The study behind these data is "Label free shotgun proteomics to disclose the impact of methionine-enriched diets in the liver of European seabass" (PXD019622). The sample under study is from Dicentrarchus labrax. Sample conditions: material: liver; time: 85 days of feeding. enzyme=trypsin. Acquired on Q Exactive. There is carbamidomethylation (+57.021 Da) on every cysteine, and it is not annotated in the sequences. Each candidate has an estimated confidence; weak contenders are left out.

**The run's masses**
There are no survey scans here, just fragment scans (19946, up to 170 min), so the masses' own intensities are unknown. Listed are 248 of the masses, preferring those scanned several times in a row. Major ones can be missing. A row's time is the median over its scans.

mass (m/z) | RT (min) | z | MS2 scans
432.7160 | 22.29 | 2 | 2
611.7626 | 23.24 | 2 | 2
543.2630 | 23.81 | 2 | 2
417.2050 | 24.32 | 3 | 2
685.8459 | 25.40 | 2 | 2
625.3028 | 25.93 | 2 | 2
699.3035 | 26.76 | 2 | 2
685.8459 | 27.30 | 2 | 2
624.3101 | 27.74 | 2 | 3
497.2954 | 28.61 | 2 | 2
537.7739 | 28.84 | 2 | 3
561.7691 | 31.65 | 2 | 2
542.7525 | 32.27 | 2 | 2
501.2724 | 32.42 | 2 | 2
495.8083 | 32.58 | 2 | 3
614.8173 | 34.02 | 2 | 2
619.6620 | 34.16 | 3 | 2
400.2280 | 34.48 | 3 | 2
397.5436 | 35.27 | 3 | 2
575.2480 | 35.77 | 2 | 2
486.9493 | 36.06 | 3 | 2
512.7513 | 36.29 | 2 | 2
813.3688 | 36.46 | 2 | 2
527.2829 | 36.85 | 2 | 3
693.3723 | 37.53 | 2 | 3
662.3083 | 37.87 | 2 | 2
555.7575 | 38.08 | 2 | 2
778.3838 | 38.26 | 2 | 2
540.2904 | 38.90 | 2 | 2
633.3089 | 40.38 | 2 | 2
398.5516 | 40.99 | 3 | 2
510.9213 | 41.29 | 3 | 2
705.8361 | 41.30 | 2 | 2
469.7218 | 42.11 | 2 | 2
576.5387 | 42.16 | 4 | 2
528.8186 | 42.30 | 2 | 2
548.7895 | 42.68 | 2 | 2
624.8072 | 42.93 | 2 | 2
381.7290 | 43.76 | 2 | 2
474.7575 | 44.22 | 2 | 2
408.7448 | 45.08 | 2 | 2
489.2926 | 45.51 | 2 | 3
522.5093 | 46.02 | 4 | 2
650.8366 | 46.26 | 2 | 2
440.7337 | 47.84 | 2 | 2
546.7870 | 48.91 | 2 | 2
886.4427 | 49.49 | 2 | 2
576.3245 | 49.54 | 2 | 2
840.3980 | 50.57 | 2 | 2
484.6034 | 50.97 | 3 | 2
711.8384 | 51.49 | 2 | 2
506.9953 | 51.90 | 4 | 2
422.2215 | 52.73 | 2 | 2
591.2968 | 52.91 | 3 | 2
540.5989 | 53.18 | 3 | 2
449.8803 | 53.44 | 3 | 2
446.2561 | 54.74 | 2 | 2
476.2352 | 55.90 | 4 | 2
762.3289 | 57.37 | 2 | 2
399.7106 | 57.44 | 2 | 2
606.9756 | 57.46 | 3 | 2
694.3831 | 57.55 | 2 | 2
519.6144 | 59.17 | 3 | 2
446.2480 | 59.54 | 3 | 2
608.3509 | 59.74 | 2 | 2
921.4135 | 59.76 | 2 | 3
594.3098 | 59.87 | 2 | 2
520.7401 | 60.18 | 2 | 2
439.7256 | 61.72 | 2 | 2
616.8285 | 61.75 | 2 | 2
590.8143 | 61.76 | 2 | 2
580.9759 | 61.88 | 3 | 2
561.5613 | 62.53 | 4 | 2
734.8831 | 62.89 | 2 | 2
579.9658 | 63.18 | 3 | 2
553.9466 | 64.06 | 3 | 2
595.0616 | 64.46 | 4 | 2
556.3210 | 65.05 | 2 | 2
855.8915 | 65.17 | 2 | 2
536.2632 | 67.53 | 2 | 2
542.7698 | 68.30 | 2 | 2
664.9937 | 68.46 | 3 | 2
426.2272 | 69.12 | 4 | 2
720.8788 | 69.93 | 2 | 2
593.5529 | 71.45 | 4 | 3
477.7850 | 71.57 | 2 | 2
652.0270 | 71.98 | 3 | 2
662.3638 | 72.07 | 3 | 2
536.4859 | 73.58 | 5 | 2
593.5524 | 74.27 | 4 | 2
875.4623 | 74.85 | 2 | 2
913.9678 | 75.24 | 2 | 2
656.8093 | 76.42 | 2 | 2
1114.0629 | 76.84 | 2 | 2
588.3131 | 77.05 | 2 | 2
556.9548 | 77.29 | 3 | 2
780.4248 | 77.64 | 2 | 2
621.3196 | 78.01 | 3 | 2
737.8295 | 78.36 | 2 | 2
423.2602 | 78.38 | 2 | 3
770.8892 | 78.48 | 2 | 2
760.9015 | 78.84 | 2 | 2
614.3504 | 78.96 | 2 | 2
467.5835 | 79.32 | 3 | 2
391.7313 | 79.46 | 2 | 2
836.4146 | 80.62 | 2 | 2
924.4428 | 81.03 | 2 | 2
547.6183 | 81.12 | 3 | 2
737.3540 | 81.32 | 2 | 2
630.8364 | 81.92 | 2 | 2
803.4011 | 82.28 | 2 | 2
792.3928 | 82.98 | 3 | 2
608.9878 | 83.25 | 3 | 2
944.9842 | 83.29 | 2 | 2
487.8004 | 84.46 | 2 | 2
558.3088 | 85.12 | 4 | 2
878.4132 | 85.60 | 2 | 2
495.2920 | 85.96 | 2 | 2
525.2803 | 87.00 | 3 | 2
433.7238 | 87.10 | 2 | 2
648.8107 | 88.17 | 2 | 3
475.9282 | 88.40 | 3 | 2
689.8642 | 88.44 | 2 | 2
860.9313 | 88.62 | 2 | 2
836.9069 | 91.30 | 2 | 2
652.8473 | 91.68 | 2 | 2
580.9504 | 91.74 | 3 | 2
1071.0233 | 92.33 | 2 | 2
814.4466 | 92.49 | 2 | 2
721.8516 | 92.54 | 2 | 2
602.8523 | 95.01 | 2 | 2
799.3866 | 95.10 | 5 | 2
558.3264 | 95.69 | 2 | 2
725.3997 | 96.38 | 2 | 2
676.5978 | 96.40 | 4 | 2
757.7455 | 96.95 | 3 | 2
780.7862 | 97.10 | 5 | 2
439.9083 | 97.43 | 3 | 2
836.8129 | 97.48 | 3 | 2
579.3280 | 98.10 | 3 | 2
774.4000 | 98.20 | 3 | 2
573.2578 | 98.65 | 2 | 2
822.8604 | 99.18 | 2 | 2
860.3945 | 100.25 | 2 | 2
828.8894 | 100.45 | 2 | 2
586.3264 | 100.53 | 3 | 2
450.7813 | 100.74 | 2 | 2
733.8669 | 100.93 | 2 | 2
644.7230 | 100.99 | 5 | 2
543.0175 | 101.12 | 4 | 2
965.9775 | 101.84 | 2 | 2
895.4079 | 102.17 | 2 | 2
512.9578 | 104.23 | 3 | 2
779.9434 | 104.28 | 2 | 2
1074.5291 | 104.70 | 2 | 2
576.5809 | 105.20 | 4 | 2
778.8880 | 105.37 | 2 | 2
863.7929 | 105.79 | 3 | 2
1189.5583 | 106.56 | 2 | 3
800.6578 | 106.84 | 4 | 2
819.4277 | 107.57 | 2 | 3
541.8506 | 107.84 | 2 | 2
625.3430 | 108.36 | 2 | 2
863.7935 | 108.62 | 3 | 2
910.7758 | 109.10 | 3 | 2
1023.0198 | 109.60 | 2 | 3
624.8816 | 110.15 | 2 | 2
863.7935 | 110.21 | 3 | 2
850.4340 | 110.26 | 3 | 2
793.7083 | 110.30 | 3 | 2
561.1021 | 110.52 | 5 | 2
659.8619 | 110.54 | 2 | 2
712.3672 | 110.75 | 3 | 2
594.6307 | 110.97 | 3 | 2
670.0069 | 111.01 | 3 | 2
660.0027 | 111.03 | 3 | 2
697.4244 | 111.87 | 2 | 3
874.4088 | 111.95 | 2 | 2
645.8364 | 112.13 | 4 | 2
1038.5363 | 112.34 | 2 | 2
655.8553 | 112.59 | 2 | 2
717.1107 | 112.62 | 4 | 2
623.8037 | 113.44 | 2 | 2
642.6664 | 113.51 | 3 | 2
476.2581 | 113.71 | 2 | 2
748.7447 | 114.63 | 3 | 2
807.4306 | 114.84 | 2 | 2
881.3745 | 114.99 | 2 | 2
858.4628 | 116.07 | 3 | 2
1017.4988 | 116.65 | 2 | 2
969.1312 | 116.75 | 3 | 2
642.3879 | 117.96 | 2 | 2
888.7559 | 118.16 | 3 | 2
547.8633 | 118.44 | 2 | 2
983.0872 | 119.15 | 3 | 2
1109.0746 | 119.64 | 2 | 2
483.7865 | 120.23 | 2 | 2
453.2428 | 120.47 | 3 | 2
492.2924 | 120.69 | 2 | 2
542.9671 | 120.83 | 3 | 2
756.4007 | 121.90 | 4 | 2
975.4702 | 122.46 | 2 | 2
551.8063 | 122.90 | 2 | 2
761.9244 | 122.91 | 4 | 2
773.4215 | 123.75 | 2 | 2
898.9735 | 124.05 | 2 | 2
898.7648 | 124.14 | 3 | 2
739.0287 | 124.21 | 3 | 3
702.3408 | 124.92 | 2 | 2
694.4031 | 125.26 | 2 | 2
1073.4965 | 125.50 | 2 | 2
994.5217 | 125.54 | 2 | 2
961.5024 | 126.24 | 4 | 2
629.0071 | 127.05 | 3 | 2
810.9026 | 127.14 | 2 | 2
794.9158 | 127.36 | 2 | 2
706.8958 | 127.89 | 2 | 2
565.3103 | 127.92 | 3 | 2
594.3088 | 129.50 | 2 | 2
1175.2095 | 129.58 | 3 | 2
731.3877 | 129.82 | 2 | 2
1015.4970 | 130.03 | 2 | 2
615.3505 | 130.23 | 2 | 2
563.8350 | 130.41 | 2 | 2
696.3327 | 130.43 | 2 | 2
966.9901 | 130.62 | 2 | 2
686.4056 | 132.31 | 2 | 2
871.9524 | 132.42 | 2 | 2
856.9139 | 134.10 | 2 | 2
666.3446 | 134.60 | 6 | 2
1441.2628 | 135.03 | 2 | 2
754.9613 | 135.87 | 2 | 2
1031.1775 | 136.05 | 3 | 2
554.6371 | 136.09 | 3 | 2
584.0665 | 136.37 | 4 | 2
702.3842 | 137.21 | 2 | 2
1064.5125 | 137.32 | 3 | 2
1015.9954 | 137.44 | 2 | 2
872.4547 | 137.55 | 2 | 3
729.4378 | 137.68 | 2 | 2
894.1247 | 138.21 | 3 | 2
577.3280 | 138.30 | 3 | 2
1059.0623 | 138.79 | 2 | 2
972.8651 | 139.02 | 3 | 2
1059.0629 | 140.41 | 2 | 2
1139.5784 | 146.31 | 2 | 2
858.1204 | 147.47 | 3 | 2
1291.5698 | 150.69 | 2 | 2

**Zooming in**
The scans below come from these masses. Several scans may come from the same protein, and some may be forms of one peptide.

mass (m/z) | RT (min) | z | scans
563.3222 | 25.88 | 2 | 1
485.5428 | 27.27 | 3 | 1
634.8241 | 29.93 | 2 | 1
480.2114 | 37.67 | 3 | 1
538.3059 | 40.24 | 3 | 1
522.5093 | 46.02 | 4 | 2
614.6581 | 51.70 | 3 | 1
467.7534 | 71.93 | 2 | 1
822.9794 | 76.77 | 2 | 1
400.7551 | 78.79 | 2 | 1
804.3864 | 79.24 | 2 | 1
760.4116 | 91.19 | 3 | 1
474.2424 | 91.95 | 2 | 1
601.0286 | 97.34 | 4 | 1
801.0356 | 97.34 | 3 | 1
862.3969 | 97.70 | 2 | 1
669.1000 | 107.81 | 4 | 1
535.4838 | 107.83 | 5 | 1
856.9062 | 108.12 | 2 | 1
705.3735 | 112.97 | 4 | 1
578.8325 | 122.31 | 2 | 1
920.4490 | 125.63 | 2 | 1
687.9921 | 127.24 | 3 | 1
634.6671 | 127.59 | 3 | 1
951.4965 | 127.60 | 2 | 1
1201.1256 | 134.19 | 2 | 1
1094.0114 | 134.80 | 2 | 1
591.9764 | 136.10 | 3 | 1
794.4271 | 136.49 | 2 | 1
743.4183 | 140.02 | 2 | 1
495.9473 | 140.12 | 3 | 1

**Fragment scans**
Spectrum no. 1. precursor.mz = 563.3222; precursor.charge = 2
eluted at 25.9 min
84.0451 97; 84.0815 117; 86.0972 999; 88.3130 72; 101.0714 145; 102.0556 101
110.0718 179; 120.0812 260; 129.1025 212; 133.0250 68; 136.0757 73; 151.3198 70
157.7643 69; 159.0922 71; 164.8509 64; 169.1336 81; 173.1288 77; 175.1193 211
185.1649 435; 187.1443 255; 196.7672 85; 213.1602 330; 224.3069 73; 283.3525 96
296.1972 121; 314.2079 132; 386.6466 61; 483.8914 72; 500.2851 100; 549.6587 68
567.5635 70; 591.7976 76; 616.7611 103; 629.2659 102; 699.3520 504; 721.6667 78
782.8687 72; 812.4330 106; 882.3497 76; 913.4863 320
Interpretation: IVTISSVNHR - strong, 90%
Ion assignments:
L/I immonium: 86.0972
H immonium: 110.0718
y(1): 175.1193
a(2): 185.1649
b(2): 213.1602
b(3)-H2O: 296.1972
b(3): 314.2079
y(6): 699.3520
y(7): 812.4330
y(8): 913.4863

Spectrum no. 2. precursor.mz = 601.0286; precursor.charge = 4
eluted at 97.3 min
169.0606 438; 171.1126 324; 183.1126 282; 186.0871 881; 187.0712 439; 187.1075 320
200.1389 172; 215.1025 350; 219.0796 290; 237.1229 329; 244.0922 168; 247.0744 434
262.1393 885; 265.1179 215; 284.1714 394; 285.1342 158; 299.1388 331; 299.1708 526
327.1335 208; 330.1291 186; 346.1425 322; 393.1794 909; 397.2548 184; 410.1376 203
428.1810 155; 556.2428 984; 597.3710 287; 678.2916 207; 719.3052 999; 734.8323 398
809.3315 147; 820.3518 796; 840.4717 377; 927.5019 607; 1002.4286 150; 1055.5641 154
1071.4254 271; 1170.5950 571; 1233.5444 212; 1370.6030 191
Interpretation: LGQVDFSHFHGENLTYYMDK - very strong, 99%
Ion assignments:
int. GE-H2O: 169.0606
b(2): 171.1126
int. GQ: 186.0871
int. GE: 187.0712
int. VD-CO: 187.1075
int. VD: 215.1025
int. MD-CO: 219.0796
int. TY-CO: 237.1229
int. EN: 244.0922
int. MD: 247.0744
y(2): 262.1393
int. TY: 265.1179
int. HF: 285.1342
int. YY-CO: 299.1388
b(3): 299.1708
int. YY: 327.1335
y(3): 393.1794
int. YMD: 410.1376
int. TYY: 428.1810
y(4): 556.2428
y(5): 719.3052
b(13)(2+): 734.8323
y(6): 820.3518
y(16)(2+): 1002.4286
y(10): 1233.5444
y(11): 1370.6030

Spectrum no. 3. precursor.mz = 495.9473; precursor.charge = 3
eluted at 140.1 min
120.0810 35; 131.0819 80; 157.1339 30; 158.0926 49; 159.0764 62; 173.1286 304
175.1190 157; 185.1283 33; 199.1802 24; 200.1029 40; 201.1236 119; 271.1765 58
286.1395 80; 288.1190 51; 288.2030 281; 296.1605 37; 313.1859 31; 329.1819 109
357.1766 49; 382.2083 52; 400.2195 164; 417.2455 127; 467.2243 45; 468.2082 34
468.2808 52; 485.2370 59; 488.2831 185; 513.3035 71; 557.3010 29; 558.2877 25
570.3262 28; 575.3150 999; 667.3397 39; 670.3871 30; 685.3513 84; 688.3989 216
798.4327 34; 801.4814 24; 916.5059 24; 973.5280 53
Interpretation: SLQALGDIISAELR - very strong, 99%
Ion assignments:
int. SA-CO: 131.0819
int. AL-CO: 157.1339
y(1)-NH3: 158.0926
int. SA: 159.0764
a(2): 173.1286
y(1): 175.1190
int. AL: 185.1283
int. QA: 200.1029
b(2): 201.1236
y(2)-NH3: 271.1765
int. LGD: 286.1395
int. SAE: 288.1190
y(2): 288.2030
int. LQA: 313.1859
b(3): 329.1819
int. ALGD: 357.1766
b(4)-H2O: 382.2083
b(4): 400.2195
y(3): 417.2455
y(4): 488.2831
b(5): 513.3035
y(5)-H2O: 557.3010
y(5)-NH3: 558.2877
b(6): 570.3262
y(5): 575.3150
b(7)-H2O: 667.3397
y(6)-H2O: 670.3871
b(7): 685.3513
y(6): 688.3989
b(8): 798.4327
y(7): 801.4814
y(8): 916.5059
y(9): 973.5280

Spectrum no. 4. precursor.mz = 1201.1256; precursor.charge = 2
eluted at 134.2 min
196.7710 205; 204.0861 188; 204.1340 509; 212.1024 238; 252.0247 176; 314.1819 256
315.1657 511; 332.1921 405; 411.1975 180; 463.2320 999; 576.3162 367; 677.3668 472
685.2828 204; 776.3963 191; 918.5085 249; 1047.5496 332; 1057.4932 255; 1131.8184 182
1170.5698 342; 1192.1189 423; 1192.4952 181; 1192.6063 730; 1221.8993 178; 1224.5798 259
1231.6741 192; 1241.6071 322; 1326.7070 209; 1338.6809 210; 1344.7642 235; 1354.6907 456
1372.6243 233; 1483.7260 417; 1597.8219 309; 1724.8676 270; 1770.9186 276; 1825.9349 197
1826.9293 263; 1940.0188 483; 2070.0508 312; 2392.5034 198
Interpretation: QALESERNELAIELQTLMQGK - very strong, 99%
Ion assignments:
y(2): 204.1340
y(3)-H2O: 314.1819
y(3)-NH3: 315.1657
y(3): 332.1921
y(4): 463.2320
y(5): 576.3162
y(6): 677.3668
y(8): 918.5085
y(9): 1047.5496
b(9): 1057.4932
b(10): 1170.5698
parent-H2O(2+): 1192.1189
parent-NH3(2+): 1192.6063
b(11)-NH3: 1224.5798
y(11): 1231.6741
b(11): 1241.6071
a(12): 1326.7070
y(12): 1344.7642
b(12): 1354.6907
b(13): 1483.7260
b(15): 1724.8676
b(16): 1825.9349
b(16)+i: 1826.9293
b(18): 2070.0508

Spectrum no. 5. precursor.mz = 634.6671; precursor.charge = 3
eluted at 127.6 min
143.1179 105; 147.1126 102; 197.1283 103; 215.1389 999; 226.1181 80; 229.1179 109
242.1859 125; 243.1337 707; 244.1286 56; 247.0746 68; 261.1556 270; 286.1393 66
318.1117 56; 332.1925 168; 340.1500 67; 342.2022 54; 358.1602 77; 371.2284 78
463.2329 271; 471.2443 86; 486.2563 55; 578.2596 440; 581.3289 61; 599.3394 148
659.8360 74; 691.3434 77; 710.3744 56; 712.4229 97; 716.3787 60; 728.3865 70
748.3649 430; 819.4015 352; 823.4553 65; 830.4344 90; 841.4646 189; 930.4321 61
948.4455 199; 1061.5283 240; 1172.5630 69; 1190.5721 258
Interpretation: LELDLKELEAGIDMANK - very strong, 99%
Ion assignments:
y(1): 147.1126
a(2): 215.1389
int. LD: 229.1179
int. LK: 242.1859
b(2): 243.1337
y(2)-NH3: 244.1286
int. DM: 247.0746
y(2): 261.1556
int. GID: 286.1393
int. DMA: 318.1117
y(3): 332.1925
int. ELD-H2O: 340.1500
int. LDL: 342.2022
int. ELD: 358.1602
int. LKE: 371.2284
y(4): 463.2329
b(4): 471.2443
int. DLKE: 486.2563
y(5): 578.2596
y(12)(2+): 659.8360
y(6): 691.3434
b(6): 712.4229
y(13)(2+): 716.3787
y(7): 748.3649
y(8): 819.4015
b(7)-H2O: 823.4553
y(15)(2+): 830.4344
b(7): 841.4646
y(9)-H2O: 930.4321
y(9): 948.4455
y(10): 1061.5283
y(11)-H2O: 1172.5630
y(11): 1190.5721

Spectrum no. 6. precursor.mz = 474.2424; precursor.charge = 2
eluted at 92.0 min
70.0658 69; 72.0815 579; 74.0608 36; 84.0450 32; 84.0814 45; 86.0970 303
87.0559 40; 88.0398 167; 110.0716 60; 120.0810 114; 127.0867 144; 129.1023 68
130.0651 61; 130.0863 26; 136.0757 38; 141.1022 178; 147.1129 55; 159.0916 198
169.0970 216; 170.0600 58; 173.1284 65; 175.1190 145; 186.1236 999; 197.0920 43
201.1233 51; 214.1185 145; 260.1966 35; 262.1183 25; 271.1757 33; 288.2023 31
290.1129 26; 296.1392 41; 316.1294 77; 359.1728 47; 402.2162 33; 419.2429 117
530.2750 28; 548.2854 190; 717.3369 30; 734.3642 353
Interpretation: NVWEMLR - very strong, 99%
Ion assignments:
V immonium: 72.0815
E-H2O immonium: 84.0450
L/I immonium: 86.0970
a(1): 87.0559
W immonium: 159.0916
y(1): 175.1190
a(2): 186.1236
b(2)-NH3: 197.0920
b(2): 214.1185
y(2)-NH3: 271.1757
y(2): 288.2023
int. WE: 316.1294
y(5)-NH3(2+): 359.1728
y(3)-NH3: 402.2162
y(3): 419.2429
y(4)-H2O: 530.2750
y(4): 548.2854
y(5)-NH3: 717.3369
y(5): 734.3642

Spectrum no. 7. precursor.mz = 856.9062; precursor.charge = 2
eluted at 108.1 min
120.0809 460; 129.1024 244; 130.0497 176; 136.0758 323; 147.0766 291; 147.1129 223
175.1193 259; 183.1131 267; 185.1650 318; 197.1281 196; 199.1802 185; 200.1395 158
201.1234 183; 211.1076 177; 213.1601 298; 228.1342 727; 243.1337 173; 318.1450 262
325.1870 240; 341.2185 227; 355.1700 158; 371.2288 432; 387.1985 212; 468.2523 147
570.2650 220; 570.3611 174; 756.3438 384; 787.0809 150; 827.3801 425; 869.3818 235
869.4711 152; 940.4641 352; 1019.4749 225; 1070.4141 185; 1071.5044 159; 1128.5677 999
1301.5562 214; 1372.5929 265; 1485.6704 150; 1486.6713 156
Interpretation: INLADDMLAWEHER - very strong, 99%
Ion assignments:
y(1): 175.1193
a(2): 200.1395
b(2)-NH3: 211.1076
b(2): 228.1342
b(3): 341.2185
y(4): 570.2650
y(5): 756.3438
y(6): 827.3801
y(7): 940.4641
y(8): 1071.5044
y(10): 1301.5562
y(11): 1372.5929
y(12): 1485.6704
y(12)+i: 1486.6713

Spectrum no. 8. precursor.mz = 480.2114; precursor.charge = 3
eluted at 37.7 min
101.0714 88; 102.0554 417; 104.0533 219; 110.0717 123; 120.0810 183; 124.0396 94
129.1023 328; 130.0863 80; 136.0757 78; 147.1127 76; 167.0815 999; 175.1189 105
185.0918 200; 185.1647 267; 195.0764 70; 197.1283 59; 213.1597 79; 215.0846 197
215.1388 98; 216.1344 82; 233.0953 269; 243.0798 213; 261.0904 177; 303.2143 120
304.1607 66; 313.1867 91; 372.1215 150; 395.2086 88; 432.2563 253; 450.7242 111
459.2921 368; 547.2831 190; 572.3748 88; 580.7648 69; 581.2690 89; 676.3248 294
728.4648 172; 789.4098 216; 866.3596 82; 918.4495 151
Interpretation: EMEMELEDERK - very strong, 99%
Ion assignments:
a(1): 102.0554
M immonium: 104.0533
y(1)-H2O: 129.1023
y(1)-NH3: 130.0863
y(1): 147.1127
a(2): 233.0953
b(2)-H2O: 243.0798
b(2): 261.0904
y(2): 303.2143
b(3)-H2O: 372.1215
y(6)(2+): 395.2086
y(3): 432.2563
y(7)-H2O(2+): 450.7242
y(4): 547.2831
y(9)-H2O(2+): 580.7648
y(9)-H2O(2+)+i: 581.2690
y(5): 676.3248
y(6): 789.4098
y(7): 918.4495

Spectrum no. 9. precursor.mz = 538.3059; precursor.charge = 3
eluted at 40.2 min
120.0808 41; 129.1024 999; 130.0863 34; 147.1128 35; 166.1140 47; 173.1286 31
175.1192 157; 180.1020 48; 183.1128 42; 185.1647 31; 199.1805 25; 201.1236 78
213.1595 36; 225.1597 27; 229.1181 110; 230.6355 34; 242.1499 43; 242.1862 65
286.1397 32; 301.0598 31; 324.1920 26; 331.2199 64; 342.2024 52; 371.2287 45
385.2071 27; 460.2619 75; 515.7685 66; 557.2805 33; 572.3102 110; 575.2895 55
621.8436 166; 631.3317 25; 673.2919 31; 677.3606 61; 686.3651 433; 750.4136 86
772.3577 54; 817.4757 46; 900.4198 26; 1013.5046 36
Interpretation: LKEVILQVDDERR - very strong, 99%
Ion assignments:
y(2)(2+): 166.1140
y(1): 175.1192
int. VI-CO: 185.1647
int. EV-CO: 201.1236
int. VI: 213.1595
b(2)-NH3: 225.1597
int. EV: 229.1181
y(3)(2+): 230.6355
int. LQ: 242.1499
b(2): 242.1862
int. EVI-H2O: 324.1920
y(2): 331.2199
int. EVI: 342.2024
b(3): 371.2287
y(3): 460.2619
y(8)(2+): 515.7685
y(4)-H2O: 557.2805
y(9)(2+): 572.3102
y(4): 575.2895
y(10)(2+): 621.8436
y(5)-NH3: 673.2919
y(11)-H2O(2+): 677.3606
y(11)(2+): 686.3651
y(12)(2+): 750.4136
y(6)-NH3: 772.3577
y(7)-NH3: 900.4198
y(8)-NH3: 1013.5046

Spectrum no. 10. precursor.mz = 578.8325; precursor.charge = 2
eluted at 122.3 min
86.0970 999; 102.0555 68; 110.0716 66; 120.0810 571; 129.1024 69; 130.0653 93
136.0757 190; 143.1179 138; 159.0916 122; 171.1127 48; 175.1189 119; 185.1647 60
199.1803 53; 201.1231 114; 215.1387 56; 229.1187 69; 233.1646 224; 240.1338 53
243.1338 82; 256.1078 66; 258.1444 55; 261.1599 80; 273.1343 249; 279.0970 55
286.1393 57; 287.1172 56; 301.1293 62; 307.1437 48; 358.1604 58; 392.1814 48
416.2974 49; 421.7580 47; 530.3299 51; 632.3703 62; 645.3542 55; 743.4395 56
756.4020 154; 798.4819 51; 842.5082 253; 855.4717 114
Interpretation: VGELIDLLER - strong, 90%
Ion assignments:
L/I immonium: 86.0970
E immonium: 102.0555
a(2): 129.1024
y(1): 175.1189
a(3): 258.1444
b(3): 286.1393
y(4): 530.3299
y(5): 645.3542

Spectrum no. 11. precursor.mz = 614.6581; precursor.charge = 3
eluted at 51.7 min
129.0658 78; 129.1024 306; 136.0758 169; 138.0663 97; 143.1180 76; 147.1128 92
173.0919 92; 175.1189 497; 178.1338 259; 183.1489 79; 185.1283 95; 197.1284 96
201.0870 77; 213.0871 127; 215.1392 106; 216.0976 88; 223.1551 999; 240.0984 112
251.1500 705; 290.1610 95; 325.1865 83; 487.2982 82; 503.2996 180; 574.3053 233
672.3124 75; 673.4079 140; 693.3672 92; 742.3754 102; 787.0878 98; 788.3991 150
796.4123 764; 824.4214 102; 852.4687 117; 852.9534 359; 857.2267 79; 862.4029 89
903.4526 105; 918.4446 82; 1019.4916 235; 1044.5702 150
Interpretation: HLGAVNTITFVDENRR - strong, 90%
Ion assignments:
int. GA: 129.0658
y(1): 175.1189
int. TI-H2O: 197.1284
int. TI: 215.1392
int. NT: 216.0976
a(2): 223.1551
b(2): 251.1500
b(3)-H2O: 290.1610
y(4): 574.3053
b(7): 693.3672
y(6): 788.3991
y(14)(2+): 796.4123
y(15)(2+): 852.9534
y(7)-NH3: 918.4446
y(8)-NH3: 1019.4916

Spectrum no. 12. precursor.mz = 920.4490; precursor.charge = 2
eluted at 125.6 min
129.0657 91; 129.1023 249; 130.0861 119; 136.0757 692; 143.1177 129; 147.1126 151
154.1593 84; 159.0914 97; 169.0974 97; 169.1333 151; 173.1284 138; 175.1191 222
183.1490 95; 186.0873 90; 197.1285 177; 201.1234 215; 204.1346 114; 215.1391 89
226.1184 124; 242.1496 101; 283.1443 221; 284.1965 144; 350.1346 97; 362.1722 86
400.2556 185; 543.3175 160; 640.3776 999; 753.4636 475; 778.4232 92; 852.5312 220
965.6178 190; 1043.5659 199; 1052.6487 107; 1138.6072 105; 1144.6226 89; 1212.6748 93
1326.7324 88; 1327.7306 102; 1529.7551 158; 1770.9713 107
Interpretation: YFDSDCSLVLPSPLAR - very strong, 99%
Ion assignments:
Y immonium: 136.0757
int. SL-CO: 173.1284
y(1): 175.1191
int. SL: 201.1234
a(2): 283.1443
int. FDS: 350.1346
y(6): 640.3776
y(7): 753.4636
y(8): 852.5312
y(9): 965.6178
y(10): 1052.6487
y(11): 1212.6748
y(14): 1529.7551

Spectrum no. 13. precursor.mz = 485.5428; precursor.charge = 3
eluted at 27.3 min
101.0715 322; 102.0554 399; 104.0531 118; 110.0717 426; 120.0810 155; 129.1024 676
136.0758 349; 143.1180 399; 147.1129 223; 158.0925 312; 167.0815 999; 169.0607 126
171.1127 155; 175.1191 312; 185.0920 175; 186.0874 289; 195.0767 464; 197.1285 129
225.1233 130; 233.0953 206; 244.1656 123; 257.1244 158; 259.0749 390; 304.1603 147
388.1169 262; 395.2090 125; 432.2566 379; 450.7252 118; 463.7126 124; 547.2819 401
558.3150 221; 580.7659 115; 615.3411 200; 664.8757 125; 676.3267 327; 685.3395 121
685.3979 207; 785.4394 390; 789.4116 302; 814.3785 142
Relative to scan 8, this peptide measures about 15.99 Da heavier. The peaks in common include that scan's y(1), y(3), y(4), y(5), y(6) and y(6)(2+).
Interpretation: EM[+15.9949]EMELEDERK - very strong, 98%
Ion assignments:
a(1): 102.0554
M immonium: 104.0531
y(1)-H2O: 129.1024
y(1): 147.1129
b(2)-H2O: 259.0749
b(3)-H2O: 388.1169
y(6)(2+): 395.2090
y(3): 432.2566
y(7)-H2O(2+): 450.7252
y(4): 547.2819
y(9)-H2O(2+): 580.7659
y(5): 676.3267
y(6): 789.4116

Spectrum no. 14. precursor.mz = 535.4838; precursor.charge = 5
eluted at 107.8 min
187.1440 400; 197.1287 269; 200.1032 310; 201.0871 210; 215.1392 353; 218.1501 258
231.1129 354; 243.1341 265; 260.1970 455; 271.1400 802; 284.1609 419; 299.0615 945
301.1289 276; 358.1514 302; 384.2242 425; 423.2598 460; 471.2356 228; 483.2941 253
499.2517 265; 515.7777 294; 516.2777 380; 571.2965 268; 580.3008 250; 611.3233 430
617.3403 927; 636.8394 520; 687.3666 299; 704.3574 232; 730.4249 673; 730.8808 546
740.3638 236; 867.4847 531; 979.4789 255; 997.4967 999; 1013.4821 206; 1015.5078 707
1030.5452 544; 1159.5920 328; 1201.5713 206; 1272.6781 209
Interpretation: AAQLVDKDSSVVSTLEYHLGHYLK - very strong, 99%
Ion assignments:
int. TL-CO: 187.1440
int. TL-H2O: 197.1287
int. AQ: 200.1032
int. TL: 215.1392
int. LE: 243.1341
y(2): 260.1970
b(3): 271.1400
int. YH: 301.1289
int. GHY: 358.1514
b(4): 384.2242
y(3): 423.2598
int. YHLG: 471.2356
b(5): 483.2941
b(10)-H2O(2+): 499.2517
y(8)(2+): 515.7777
y(8)(2+)+i: 516.2777
y(9)-H2O(2+): 571.2965
y(9)(2+): 580.3008
y(5): 617.3403
y(10)(2+): 636.8394
y(11)(2+): 687.3666
y(6): 730.4249
y(12)(2+): 730.8808
y(7): 867.4847
b(10)-H2O: 997.4967
b(10): 1015.5078
y(8): 1030.5452
y(9): 1159.5920
y(10): 1272.6781

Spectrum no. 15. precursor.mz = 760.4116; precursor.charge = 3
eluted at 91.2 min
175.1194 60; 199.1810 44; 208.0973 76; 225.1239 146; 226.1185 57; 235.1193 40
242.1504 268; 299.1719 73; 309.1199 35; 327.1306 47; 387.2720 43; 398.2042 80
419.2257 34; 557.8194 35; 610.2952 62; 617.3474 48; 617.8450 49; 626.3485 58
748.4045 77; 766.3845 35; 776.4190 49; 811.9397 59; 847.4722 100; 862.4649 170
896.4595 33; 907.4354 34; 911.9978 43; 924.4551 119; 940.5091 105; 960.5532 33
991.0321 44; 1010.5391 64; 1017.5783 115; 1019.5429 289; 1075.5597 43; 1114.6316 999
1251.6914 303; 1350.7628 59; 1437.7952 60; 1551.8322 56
Interpretation: LQGTGVTANSVHPGIVMTEVLR - very strong, 99%
Ion assignments:
y(1): 175.1194
b(2)-NH3: 225.1239
int. HP: 235.1193
b(2): 242.1504
b(3): 299.1719
y(3): 387.2720
y(10)(2+): 557.8194
y(11)-H2O(2+): 617.3474
y(11)-H2O(2+)+i: 617.8450
y(11)(2+): 626.3485
y(6): 748.4045
y(14)(2+): 776.4190
y(15)(2+): 811.9397
y(7): 847.4722
y(16)(2+): 862.4649
y(17)(2+): 911.9978
y(18)(2+): 940.5091
y(8): 960.5532
y(19)(2+): 991.0321
y(9): 1017.5783
y(20)(2+): 1019.5429
y(10): 1114.6316
y(11): 1251.6914
y(12): 1350.7628
y(13): 1437.7952
y(14): 1551.8322

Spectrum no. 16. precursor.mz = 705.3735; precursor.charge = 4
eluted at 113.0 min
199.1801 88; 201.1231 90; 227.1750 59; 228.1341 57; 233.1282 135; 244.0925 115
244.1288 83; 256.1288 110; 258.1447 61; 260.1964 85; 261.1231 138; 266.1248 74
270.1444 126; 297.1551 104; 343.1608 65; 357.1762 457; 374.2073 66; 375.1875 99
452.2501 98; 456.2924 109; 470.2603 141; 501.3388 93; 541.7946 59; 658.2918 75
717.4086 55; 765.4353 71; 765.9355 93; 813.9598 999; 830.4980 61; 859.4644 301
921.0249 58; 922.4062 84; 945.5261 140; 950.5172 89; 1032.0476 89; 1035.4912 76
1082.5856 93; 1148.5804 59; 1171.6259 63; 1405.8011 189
Interpretation: GLSGVENVYTQHQPLLHDTLDQLIK - strong, 90%
Ion assignments:
int. SGV: 244.1288
b(3): 258.1447
y(2): 260.1964
b(4)-H2O: 297.1551
int. VEN: 343.1608
int. LDQ: 357.1762
int. LDQL: 470.2603
y(4): 501.3388
y(9)(2+): 541.7946
y(7): 830.4980
y(8): 945.5261
y(16)(2+): 950.5172
y(17)(2+): 1032.0476
y(9): 1082.5856
y(12): 1405.8011

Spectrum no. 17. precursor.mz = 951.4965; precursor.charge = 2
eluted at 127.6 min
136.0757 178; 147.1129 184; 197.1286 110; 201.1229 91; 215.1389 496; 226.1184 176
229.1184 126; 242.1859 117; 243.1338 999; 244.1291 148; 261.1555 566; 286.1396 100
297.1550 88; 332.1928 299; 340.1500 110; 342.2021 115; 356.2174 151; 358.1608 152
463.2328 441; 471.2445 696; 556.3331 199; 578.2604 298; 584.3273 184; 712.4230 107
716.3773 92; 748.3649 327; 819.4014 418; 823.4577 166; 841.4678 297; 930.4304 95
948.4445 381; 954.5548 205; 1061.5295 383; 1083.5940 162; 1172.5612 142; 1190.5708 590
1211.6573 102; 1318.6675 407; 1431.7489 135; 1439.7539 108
The same neutral mass as scan 5, in a different charge state and at about the same time. Recurring here: scan 5's y(4), y(5), y(7), y(8), y(9), y(10), y(11) and y(13)(2+).
Interpretation: LELDLKELEAGIDMANK - very strong, 99%
Ion assignments:
y(1): 147.1129
int. LD-CO: 201.1229
a(2): 215.1389
int. LD: 229.1184
int. LK: 242.1859
b(2): 243.1338
y(2)-NH3: 244.1291
y(2): 261.1555
int. GID: 286.1396
y(3): 332.1928
int. ELD-H2O: 340.1500
int. LDL: 342.2021
b(3): 356.2174
int. ELD: 358.1608
y(4): 463.2328
b(4): 471.2445
a(5): 556.3331
y(5): 578.2604
b(5): 584.3273
b(6): 712.4230
y(13)(2+): 716.3773
y(7): 748.3649
y(8): 819.4014
b(7)-H2O: 823.4577
b(7): 841.4678
y(9)-H2O: 930.4304
y(9): 948.4445
b(8): 954.5548
y(10): 1061.5295
b(9): 1083.5940
y(11)-H2O: 1172.5612
y(11): 1190.5708
b(11): 1211.6573
y(12): 1318.6675
y(13): 1431.7489
b(13): 1439.7539

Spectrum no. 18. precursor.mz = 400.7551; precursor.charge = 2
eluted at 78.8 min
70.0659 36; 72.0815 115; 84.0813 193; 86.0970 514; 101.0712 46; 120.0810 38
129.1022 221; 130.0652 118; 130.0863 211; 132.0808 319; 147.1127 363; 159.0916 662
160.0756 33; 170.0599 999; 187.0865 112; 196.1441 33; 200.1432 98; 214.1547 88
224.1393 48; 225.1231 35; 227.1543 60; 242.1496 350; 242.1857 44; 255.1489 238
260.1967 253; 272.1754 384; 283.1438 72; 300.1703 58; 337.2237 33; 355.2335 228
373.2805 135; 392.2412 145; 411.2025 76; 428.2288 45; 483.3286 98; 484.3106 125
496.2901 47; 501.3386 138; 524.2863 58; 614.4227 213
Interpretation: QLIKNGK - very weak, 30%; else QLLKNGK - very weak, 10%; else QLLLNAK isolated at M+1 - very weak, 5%
Ion assignments, taking the likeliest candidate:
K-NH3 immonium: 84.0813
L/I immonium: 86.0970
a(1): 101.0712
y(1)-H2O: 129.1022
y(1)-NH3: 130.0863
y(1): 147.1127
a(2): 214.1547
b(2)-H2O: 224.1393
b(2)-NH3: 225.1231
b(2): 242.1496
b(3)-H2O: 337.2237
b(3): 355.2335
parent-NH3(2+): 392.2412
b(4): 483.3286

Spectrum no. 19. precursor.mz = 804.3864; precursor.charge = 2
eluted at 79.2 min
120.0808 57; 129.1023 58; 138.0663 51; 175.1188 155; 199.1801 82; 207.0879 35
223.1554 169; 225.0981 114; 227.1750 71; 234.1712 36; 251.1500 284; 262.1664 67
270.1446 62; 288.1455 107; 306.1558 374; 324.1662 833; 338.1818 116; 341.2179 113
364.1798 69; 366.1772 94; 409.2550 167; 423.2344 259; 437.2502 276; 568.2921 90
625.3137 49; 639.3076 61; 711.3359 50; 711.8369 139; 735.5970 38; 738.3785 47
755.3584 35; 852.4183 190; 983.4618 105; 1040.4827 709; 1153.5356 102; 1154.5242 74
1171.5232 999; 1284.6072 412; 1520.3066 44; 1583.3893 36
Interpretation: VSHLMGMNVTDFTR - very strong, 99%
Ion assignments:
F immonium: 120.0808
y(1): 175.1188
int. SH-H2O: 207.0879
int. HL-CO: 223.1554
int. SH: 225.0981
int. HL: 251.1500
b(3)-H2O: 306.1558
b(3): 324.1662
int. SHL: 338.1818
a(4): 409.2550
y(3): 423.2344
b(4): 437.2502
b(5): 568.2921
b(6): 625.3137
y(5): 639.3076
y(12)(2+): 711.3359
y(6): 738.3785
y(7): 852.4183
y(8): 983.4618
y(9): 1040.4827
y(10): 1171.5232
y(11): 1284.6072

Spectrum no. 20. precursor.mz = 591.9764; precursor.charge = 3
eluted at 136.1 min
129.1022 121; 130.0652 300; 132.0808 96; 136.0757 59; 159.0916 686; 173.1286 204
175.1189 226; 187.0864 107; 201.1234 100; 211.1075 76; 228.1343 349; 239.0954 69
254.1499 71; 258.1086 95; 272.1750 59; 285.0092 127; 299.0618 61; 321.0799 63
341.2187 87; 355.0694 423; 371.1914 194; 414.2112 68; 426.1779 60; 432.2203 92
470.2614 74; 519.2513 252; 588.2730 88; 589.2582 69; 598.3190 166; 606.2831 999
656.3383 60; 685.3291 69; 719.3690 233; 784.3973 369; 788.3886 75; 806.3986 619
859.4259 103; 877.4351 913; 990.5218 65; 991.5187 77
Interpretation: VQLEQWLASLSSQER - very strong, 99%
Ion assignments:
W immonium: 159.0916
int. SL-CO: 173.1286
y(1): 175.1189
int. SL: 201.1234
b(2)-NH3: 211.1075
b(2): 228.1343
int. EQ: 258.1086
b(3): 341.2187
int. QLE: 371.1914
y(3)-H2O: 414.2112
y(3): 432.2203
b(4): 470.2614
y(4): 519.2513
y(5)-H2O: 588.2730
y(5)-NH3: 589.2582
b(5): 598.3190
y(5): 606.2831
y(6): 719.3690
b(6): 784.3973
y(7)-H2O: 788.3886
y(7): 806.3986
y(8)-H2O: 859.4259
y(8): 877.4351
y(9): 990.5218
y(9)+i: 991.5187

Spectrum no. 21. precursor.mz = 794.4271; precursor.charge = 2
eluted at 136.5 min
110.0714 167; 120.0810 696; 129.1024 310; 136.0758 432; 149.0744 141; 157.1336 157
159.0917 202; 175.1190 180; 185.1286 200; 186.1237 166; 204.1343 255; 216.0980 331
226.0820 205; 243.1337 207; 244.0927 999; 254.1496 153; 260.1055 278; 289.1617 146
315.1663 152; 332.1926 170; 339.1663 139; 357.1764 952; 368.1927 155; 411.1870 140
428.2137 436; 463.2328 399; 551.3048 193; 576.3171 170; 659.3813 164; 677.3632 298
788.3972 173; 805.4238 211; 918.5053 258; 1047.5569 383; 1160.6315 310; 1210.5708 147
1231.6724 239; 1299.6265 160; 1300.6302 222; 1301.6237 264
Compared with scan 4, this peptide measures about 813.40 Da lighter. Recurring here: scan 4's y(2), y(3), y(4), y(5), y(6), y(8), y(9) and y(11). Moved by the same mass: scan 4's b(9) to 244.0927 (b(2) here), b(10) to 357.1764 (b(3) here), b(11) to 428.2137 (b(4) here).
Interpretation: NELAIELQTLMQGK - very strong, 99%
Ion assignments:
y(1)-H2O: 129.1024
int. LA-CO: 157.1336
int. LA: 185.1286
y(2)-H2O: 186.1237
y(2): 204.1343
a(2): 216.0980
b(2)-H2O: 226.0820
int. EL: 243.1337
b(2): 244.0927
int. MQ: 260.1055
y(3)-NH3: 315.1663
y(3): 332.1926
b(3)-H2O: 339.1663
b(3): 357.1764
b(4)-NH3: 411.1870
b(4): 428.2137
y(4): 463.2328
y(5): 576.3171
y(6): 677.3632
y(7)-NH3: 788.3972
y(7): 805.4238
y(8): 918.5053
y(9): 1047.5569
y(10): 1160.6315
y(11): 1231.6724

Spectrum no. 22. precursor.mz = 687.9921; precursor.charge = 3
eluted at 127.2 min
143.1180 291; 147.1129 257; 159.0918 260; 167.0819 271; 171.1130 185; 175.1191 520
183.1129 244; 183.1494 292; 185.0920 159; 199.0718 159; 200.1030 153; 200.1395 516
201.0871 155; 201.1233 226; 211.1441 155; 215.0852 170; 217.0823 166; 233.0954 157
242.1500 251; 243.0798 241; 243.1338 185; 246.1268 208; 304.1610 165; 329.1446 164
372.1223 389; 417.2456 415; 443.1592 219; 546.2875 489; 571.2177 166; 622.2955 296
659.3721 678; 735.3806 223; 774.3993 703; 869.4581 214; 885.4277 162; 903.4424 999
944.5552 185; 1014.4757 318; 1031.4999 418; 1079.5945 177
Interpretation: EMEAQLSELQEDLELER - very strong, 99%
Ion assignments:
y(1): 175.1191
int. LS-H2O: 183.1129
int. SE-H2O: 199.0718
int. AQ: 200.1030
int. EA: 201.0871
int. LS: 201.1233
int. SE: 217.0823
a(2): 233.0954
int. QL: 242.1500
b(2)-H2O: 243.0798
int. EL: 243.1338
y(2): 304.1610
int. EAQ: 329.1446
b(3)-H2O: 372.1223
y(3): 417.2456
b(4)-H2O: 443.1592
y(4): 546.2875
b(5)-H2O: 571.2177
y(5): 659.3721
y(6): 774.3993
y(7)-H2O: 885.4277
y(7): 903.4424
y(8)-NH3: 1014.4757
y(8): 1031.4999

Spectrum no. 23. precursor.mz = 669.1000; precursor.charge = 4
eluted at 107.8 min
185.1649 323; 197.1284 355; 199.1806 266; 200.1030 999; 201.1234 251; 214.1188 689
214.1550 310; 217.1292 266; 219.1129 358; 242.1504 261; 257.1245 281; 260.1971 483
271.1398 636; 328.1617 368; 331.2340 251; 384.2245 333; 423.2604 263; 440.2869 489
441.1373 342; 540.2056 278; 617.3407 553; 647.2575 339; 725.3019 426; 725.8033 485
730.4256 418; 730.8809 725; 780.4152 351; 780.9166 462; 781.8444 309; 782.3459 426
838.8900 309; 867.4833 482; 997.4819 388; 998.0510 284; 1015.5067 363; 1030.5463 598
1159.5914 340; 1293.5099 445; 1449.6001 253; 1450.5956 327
Same neutral mass as scan 14, at another charge and at about the same time. The peaks in common include scan 14's y(2), y(3), y(5), y(6), y(7), y(8), y(9) and y(12)(2+).
Interpretation: AAQLVDKDSSVVSTLEYHLGHYLK - very strong, 99%
Ion assignments:
y(2): 260.1971
b(3): 271.1398
b(4): 384.2245
y(3): 423.2604
y(5): 617.3407
y(6): 730.4256
y(12)(2+): 730.8809
y(13)(2+): 780.4152
y(13)(2+)+i: 780.9166
y(7): 867.4833
b(10): 1015.5067
y(8): 1030.5463
y(9): 1159.5914

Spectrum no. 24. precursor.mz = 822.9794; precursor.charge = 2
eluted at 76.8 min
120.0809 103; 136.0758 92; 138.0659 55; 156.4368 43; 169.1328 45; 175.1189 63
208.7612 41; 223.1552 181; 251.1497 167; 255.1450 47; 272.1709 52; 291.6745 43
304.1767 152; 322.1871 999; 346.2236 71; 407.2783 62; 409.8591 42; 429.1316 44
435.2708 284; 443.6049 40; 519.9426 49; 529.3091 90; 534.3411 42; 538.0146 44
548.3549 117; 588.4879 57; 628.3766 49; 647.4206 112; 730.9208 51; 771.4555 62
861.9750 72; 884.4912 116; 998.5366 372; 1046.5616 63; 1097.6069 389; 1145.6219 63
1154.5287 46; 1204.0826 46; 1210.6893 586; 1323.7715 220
Interpretation: ALHILVNNAAVSGLPR - very strong, 99%
Ion assignments:
y(1): 175.1189
int. LH-CO: 223.1552
int. LH: 251.1497
y(2)-NH3: 255.1450
y(2): 272.1709
b(3)-H2O: 304.1767
b(3): 322.1871
a(4): 407.2783
b(4): 435.2708
y(5): 529.3091
b(5): 548.3549
y(6): 628.3766
b(6): 647.4206
y(14)(2+): 730.9208
y(9): 884.4912
y(10): 998.5366
y(11): 1097.6069
y(12): 1210.6893
y(13): 1323.7715

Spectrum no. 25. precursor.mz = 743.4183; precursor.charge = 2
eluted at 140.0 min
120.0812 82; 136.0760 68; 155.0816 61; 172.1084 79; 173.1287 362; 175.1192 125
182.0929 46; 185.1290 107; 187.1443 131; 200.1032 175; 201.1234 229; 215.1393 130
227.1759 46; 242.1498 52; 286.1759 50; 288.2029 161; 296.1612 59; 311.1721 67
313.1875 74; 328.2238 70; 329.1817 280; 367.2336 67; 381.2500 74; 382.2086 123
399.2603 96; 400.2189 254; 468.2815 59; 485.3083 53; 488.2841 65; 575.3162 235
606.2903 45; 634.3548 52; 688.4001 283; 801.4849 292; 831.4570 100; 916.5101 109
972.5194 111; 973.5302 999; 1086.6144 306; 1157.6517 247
Same neutral mass as scan 3, in a different charge state and at about the same time. Shared peaks include scan 3's y(1), y(2), y(4), y(5), y(6), y(7), y(8) and y(9).
Interpretation: SLQALGDIISAELR - very strong, 99%
Ion assignments:
int. QA-CO: 172.1084
a(2): 173.1287
y(1): 175.1192
int. AL: 185.1290
int. QA: 200.1032
b(2): 201.1234
int. II: 227.1759
int. LQ: 242.1498
y(2): 288.2029
b(3)-H2O: 311.1721
int. LQA: 313.1875
b(3): 329.1817
b(4)-H2O: 382.2086
b(4): 400.2189
y(4): 488.2841
y(5): 575.3162
y(12)-H2O(2+): 634.3548
y(6): 688.4001
y(7): 801.4849
y(8): 916.5101
y(9): 973.5302
y(10): 1086.6144
y(11): 1157.6517

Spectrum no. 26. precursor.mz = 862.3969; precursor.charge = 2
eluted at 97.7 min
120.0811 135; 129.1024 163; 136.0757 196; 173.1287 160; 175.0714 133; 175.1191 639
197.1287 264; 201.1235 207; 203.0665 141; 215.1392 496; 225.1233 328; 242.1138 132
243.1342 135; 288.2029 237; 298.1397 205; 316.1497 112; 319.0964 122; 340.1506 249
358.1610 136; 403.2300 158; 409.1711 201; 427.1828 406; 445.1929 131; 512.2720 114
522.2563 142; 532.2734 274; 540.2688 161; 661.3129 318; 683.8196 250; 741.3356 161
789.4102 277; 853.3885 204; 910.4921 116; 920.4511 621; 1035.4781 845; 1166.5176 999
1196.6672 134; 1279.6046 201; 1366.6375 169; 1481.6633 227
Interpretation: ELDSLMDMKEELDR - very strong, 99%
Ion assignments:
int. SL-CO: 173.1287
int. DS-CO: 175.0714
y(1): 175.1191
int. SL: 201.1235
int. DS: 203.0665
a(2): 215.1392
b(2)-H2O: 225.1233
b(2): 243.1342
int. LDS-H2O: 298.1397
int. LDS: 316.1497
b(3)-H2O: 340.1506
b(3): 358.1610
y(3): 403.2300
b(4)-H2O: 427.1828
b(4): 445.1929
y(4): 532.2734
b(5)-H2O: 540.2688
y(5): 661.3129
y(11)(2+): 683.8196
y(12)(2+): 741.3356
y(6): 789.4102
parent-H2O(2+): 853.3885
y(7): 920.4511
y(8): 1035.4781
y(9): 1166.5176
y(10): 1279.6046
y(11): 1366.6375
y(12): 1481.6633

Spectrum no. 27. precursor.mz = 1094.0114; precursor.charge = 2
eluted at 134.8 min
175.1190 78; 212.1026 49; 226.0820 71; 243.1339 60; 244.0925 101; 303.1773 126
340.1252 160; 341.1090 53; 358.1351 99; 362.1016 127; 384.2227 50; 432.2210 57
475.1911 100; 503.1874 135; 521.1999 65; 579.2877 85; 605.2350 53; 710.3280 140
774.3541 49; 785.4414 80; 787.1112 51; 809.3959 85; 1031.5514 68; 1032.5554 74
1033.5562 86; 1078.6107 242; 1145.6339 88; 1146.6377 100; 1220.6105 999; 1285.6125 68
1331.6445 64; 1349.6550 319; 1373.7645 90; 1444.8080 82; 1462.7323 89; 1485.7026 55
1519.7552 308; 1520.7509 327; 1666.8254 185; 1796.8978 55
Interpretation: ENNYFGLEPSNIVMFEQR - very strong, 99%
Ion assignments:
y(1): 175.1190
b(2)-H2O: 226.0820
int. LE: 243.1339
b(2): 244.0925
y(2): 303.1773
b(3)-H2O: 340.1252
b(3)-NH3: 341.1090
b(3): 358.1351
y(3): 432.2210
b(4)-H2O: 503.1874
b(4): 521.1999
y(4): 579.2877
y(5): 710.3280
y(6): 809.3959
y(10): 1220.6105
y(11)-H2O: 1331.6445
y(11): 1349.6550
y(12): 1462.7323
y(13): 1519.7552
y(13)+i: 1520.7509
y(14): 1666.8254

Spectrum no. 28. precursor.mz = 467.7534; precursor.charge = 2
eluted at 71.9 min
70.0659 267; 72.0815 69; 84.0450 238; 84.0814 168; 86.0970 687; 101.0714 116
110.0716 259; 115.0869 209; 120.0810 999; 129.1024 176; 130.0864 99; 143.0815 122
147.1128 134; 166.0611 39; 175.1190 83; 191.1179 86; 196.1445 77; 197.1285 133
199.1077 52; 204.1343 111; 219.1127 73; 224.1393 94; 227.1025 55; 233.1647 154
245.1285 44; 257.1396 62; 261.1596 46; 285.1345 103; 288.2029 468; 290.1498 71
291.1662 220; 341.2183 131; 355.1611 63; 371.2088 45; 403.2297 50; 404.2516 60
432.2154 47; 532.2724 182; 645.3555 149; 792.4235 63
Interpretation: AAFLEDIR - very strong, 99%
Ion assignments:
E-H2O immonium: 84.0450
L/I immonium: 86.0970
a(2): 115.0869
F immonium: 120.0810
b(2): 143.0815
y(1): 175.1190
int. AF-CO: 191.1179
int. AF: 219.1127
int. FL-CO: 233.1647
int. FL: 261.1596
y(2): 288.2029
b(3): 290.1498
b(4): 403.2297
b(5): 532.2724
y(5): 645.3555
y(6): 792.4235

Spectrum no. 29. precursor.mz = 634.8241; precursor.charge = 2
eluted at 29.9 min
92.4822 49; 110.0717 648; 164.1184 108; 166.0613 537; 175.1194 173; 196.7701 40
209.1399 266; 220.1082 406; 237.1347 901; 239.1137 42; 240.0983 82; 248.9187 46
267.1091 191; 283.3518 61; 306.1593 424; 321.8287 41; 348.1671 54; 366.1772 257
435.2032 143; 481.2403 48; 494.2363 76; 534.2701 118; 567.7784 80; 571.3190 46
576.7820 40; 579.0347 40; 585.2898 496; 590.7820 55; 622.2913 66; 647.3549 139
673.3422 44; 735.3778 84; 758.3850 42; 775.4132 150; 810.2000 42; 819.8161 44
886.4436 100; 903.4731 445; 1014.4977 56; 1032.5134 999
Interpretation: VHEQQLVEMR - very strong, 99%
Ion assignments:
H immonium: 110.0717
y(1): 175.1194
a(2): 209.1399
b(2): 237.1347
int. HE-CO: 239.1137
int. HE: 267.1091
y(2): 306.1593
b(3)-H2O: 348.1671
b(3): 366.1772
y(3): 435.2032
b(4): 494.2363
y(4): 534.2701
y(9)-NH3(2+): 576.7820
y(9)(2+): 585.2898
b(5): 622.2913
y(5): 647.3549
b(6): 735.3778
y(6)-NH3: 758.3850
y(6): 775.4132
y(7)-NH3: 886.4436
y(7): 903.4731
y(8)-H2O: 1014.4977
y(8): 1032.5134

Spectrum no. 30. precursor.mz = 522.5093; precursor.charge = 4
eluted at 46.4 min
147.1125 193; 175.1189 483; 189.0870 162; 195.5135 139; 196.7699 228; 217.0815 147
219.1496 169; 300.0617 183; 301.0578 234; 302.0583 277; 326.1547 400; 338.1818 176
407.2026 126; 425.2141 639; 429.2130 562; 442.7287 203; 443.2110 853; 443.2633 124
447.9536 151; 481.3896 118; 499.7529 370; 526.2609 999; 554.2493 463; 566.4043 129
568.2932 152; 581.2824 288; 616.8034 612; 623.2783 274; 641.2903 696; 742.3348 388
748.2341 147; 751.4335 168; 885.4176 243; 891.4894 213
Interpretation: RHEMPPHIYAITDTSYR - very strong, 99%
Ion assignments:
y(1): 175.1189
int. TS: 189.0870
int. TD: 217.0815
b(5)(2+): 326.1547
y(2): 338.1818
y(3)-H2O: 407.2026
y(3): 425.2141
b(7)(2+): 443.2110
b(8)(2+): 499.7529
y(4): 526.2609
b(4): 554.2493
b(9)(2+): 581.2824
b(10)(2+): 616.8034
y(5)-H2O: 623.2783
y(5): 641.2903
y(6): 742.3348
b(7): 885.4176

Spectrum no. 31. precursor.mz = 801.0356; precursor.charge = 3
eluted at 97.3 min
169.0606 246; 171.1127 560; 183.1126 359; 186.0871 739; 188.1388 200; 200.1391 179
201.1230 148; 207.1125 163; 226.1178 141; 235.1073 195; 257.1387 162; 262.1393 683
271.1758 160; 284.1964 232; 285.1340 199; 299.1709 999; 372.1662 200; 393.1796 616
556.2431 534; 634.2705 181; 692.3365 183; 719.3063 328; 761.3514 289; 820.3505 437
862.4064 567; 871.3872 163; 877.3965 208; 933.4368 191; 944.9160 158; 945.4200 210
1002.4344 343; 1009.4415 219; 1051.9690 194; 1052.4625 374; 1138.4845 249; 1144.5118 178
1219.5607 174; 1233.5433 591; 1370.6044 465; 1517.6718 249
The same neutral mass as scan 2, at another charge and at about the same time. The peaks in common include scan 2's y(2), y(3), y(4), y(5), y(6), y(10), y(11) and y(16)(2+).
Interpretation: LGQVDFSHFHGENLTYYMDK - very strong, 99%
Ion assignments:
b(2): 171.1127
int. GQ: 186.0871
int. FS-CO: 207.1125
int. FS: 235.1073
int. HF-CO: 257.1387
y(2): 262.1393
a(3): 271.1758
int. HF: 285.1340
b(3): 299.1709
int. FSH: 372.1662
y(3): 393.1796
y(4): 556.2431
y(5): 719.3063
y(6): 820.3505
y(14)(2+): 871.3872
y(7): 933.4368
y(15)(2+): 944.9160
y(15)(2+)+i: 945.4200
y(16)(2+): 1002.4344
y(17)(2+): 1051.9690
y(17)(2+)+i: 1052.4625
y(19)(2+): 1144.5118
y(10): 1233.5433
y(11): 1370.6044
y(12): 1517.6718

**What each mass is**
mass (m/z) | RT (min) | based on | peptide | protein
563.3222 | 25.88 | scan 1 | IVTISSVNHR | RDH11
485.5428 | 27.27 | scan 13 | EM[+15.9949]EMELEDERK | Myosin-9 (A0A8C4IEF8)
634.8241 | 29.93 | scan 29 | VHEQQLVEMR | Myosin-9 (A0A8C4IEF8)
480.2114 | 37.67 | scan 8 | EMEMELEDERK | Myosin-9 (A0A8C4IEF8)
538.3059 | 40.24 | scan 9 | LKEVILQVDDERR | Myosin-9 (A0A8C4IEF8)
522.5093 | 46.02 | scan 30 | RHEMPPHIYAITDTSYR | Myosin-9 (A0A8C4IEF8)
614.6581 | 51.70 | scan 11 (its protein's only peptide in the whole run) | HLGAVNTITFVDENRR | cdc40 (rests on one peptide)
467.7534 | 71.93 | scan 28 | AAFLEDIR | 6PGDH
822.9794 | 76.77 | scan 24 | ALHILVNNAAVSGLPR | RDH11
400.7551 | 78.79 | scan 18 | QLIKNGK (only a guess) | rps23, if the peptide is right
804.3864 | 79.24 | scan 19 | VSHLMGMNVTDFTR | Myosin-9 (A0A8C4IEF8)
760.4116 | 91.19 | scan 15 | LQGTGVTANSVHPGIVMTEVLR | RDH11
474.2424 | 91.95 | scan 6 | NVWEMLR | ephx5
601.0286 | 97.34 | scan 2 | LGQVDFSHFHGENLTYYMDK | RDH11
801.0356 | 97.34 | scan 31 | LGQVDFSHFHGENLTYYMDK | RDH11
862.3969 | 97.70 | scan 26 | ELDSLMDMKEELDR | Myosin-9 (A0A8C4IEF8)
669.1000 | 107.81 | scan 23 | AAQLVDKDSSVVSTLEYHLGHYLK | ncln
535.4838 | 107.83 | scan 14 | AAQLVDKDSSVVSTLEYHLGHYLK | ncln
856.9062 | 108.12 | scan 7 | INLADDMLAWEHER | ncln
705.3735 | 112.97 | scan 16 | GLSGVENVYTQHQPLLHDTLDQLIK | vps45
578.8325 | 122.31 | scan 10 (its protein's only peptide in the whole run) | VGELIDLLER | Protein kinase domain-containing protein (A0A8P4G665) (rests on one peptide)
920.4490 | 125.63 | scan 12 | YFDSDCSLVLPSPLAR | RDH11
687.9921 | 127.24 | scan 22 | EMEAQLSELQEDLELER | Myosin-9 (A0A8C4IEF8)
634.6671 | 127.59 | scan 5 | LELDLKELEAGIDMANK | Myosin-9 (A0A8C4IEF8)
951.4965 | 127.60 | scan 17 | LELDLKELEAGIDMANK | Myosin-9 (A0A8C4IEF8)
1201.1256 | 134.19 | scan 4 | QALESERNELAIELQTLMQGK | Myosin-9 (A0A8C4IEF8)
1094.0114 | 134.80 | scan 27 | ENNYFGLEPSNIVMFEQR | UDP-N-acetylglucosamine pyrophosphorylase 1, like 1 (A0A8C4DXC2)
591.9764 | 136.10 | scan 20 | VQLEQWLASLSSQER | ubtf
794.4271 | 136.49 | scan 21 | NELAIELQTLMQGK | Myosin-9 (A0A8C4IEF8)
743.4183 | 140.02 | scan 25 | SLQALGDIISAELR | farsa
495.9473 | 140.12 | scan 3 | SLQALGDIISAELR | farsa

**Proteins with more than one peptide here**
- Scans 1, 2, 12, 15, 24 and 31: 5 peptides of Retinol dehydrogenase 11 (All-trans/9-cis/11-cis) (RDH11, E6ZG24). These scans cover residues 121-136, 173-202, 222-243 and 287-302 of its 321 residues.
- Scans 4, 5, 8, 9, 13, 17, 19, 21, 22, 26, 29 and 30: 10 peptides of Myosin-9 (LOC127357124, A0A8C4IEF8). These scans cover residues 141-157, 379-392, 1111-1127, 1185-1194, 1223-1243, 1487-1500, 1596-1606, 1618-1634 and 1847-1859 of its 1960 residues.
- Scans 7, 14 and 23: 2 peptides of BOS complex subunit NCLN (ncln, A0A8P4GIH9). These scans cover residues 358-371 and 477-500 of its 576 residues.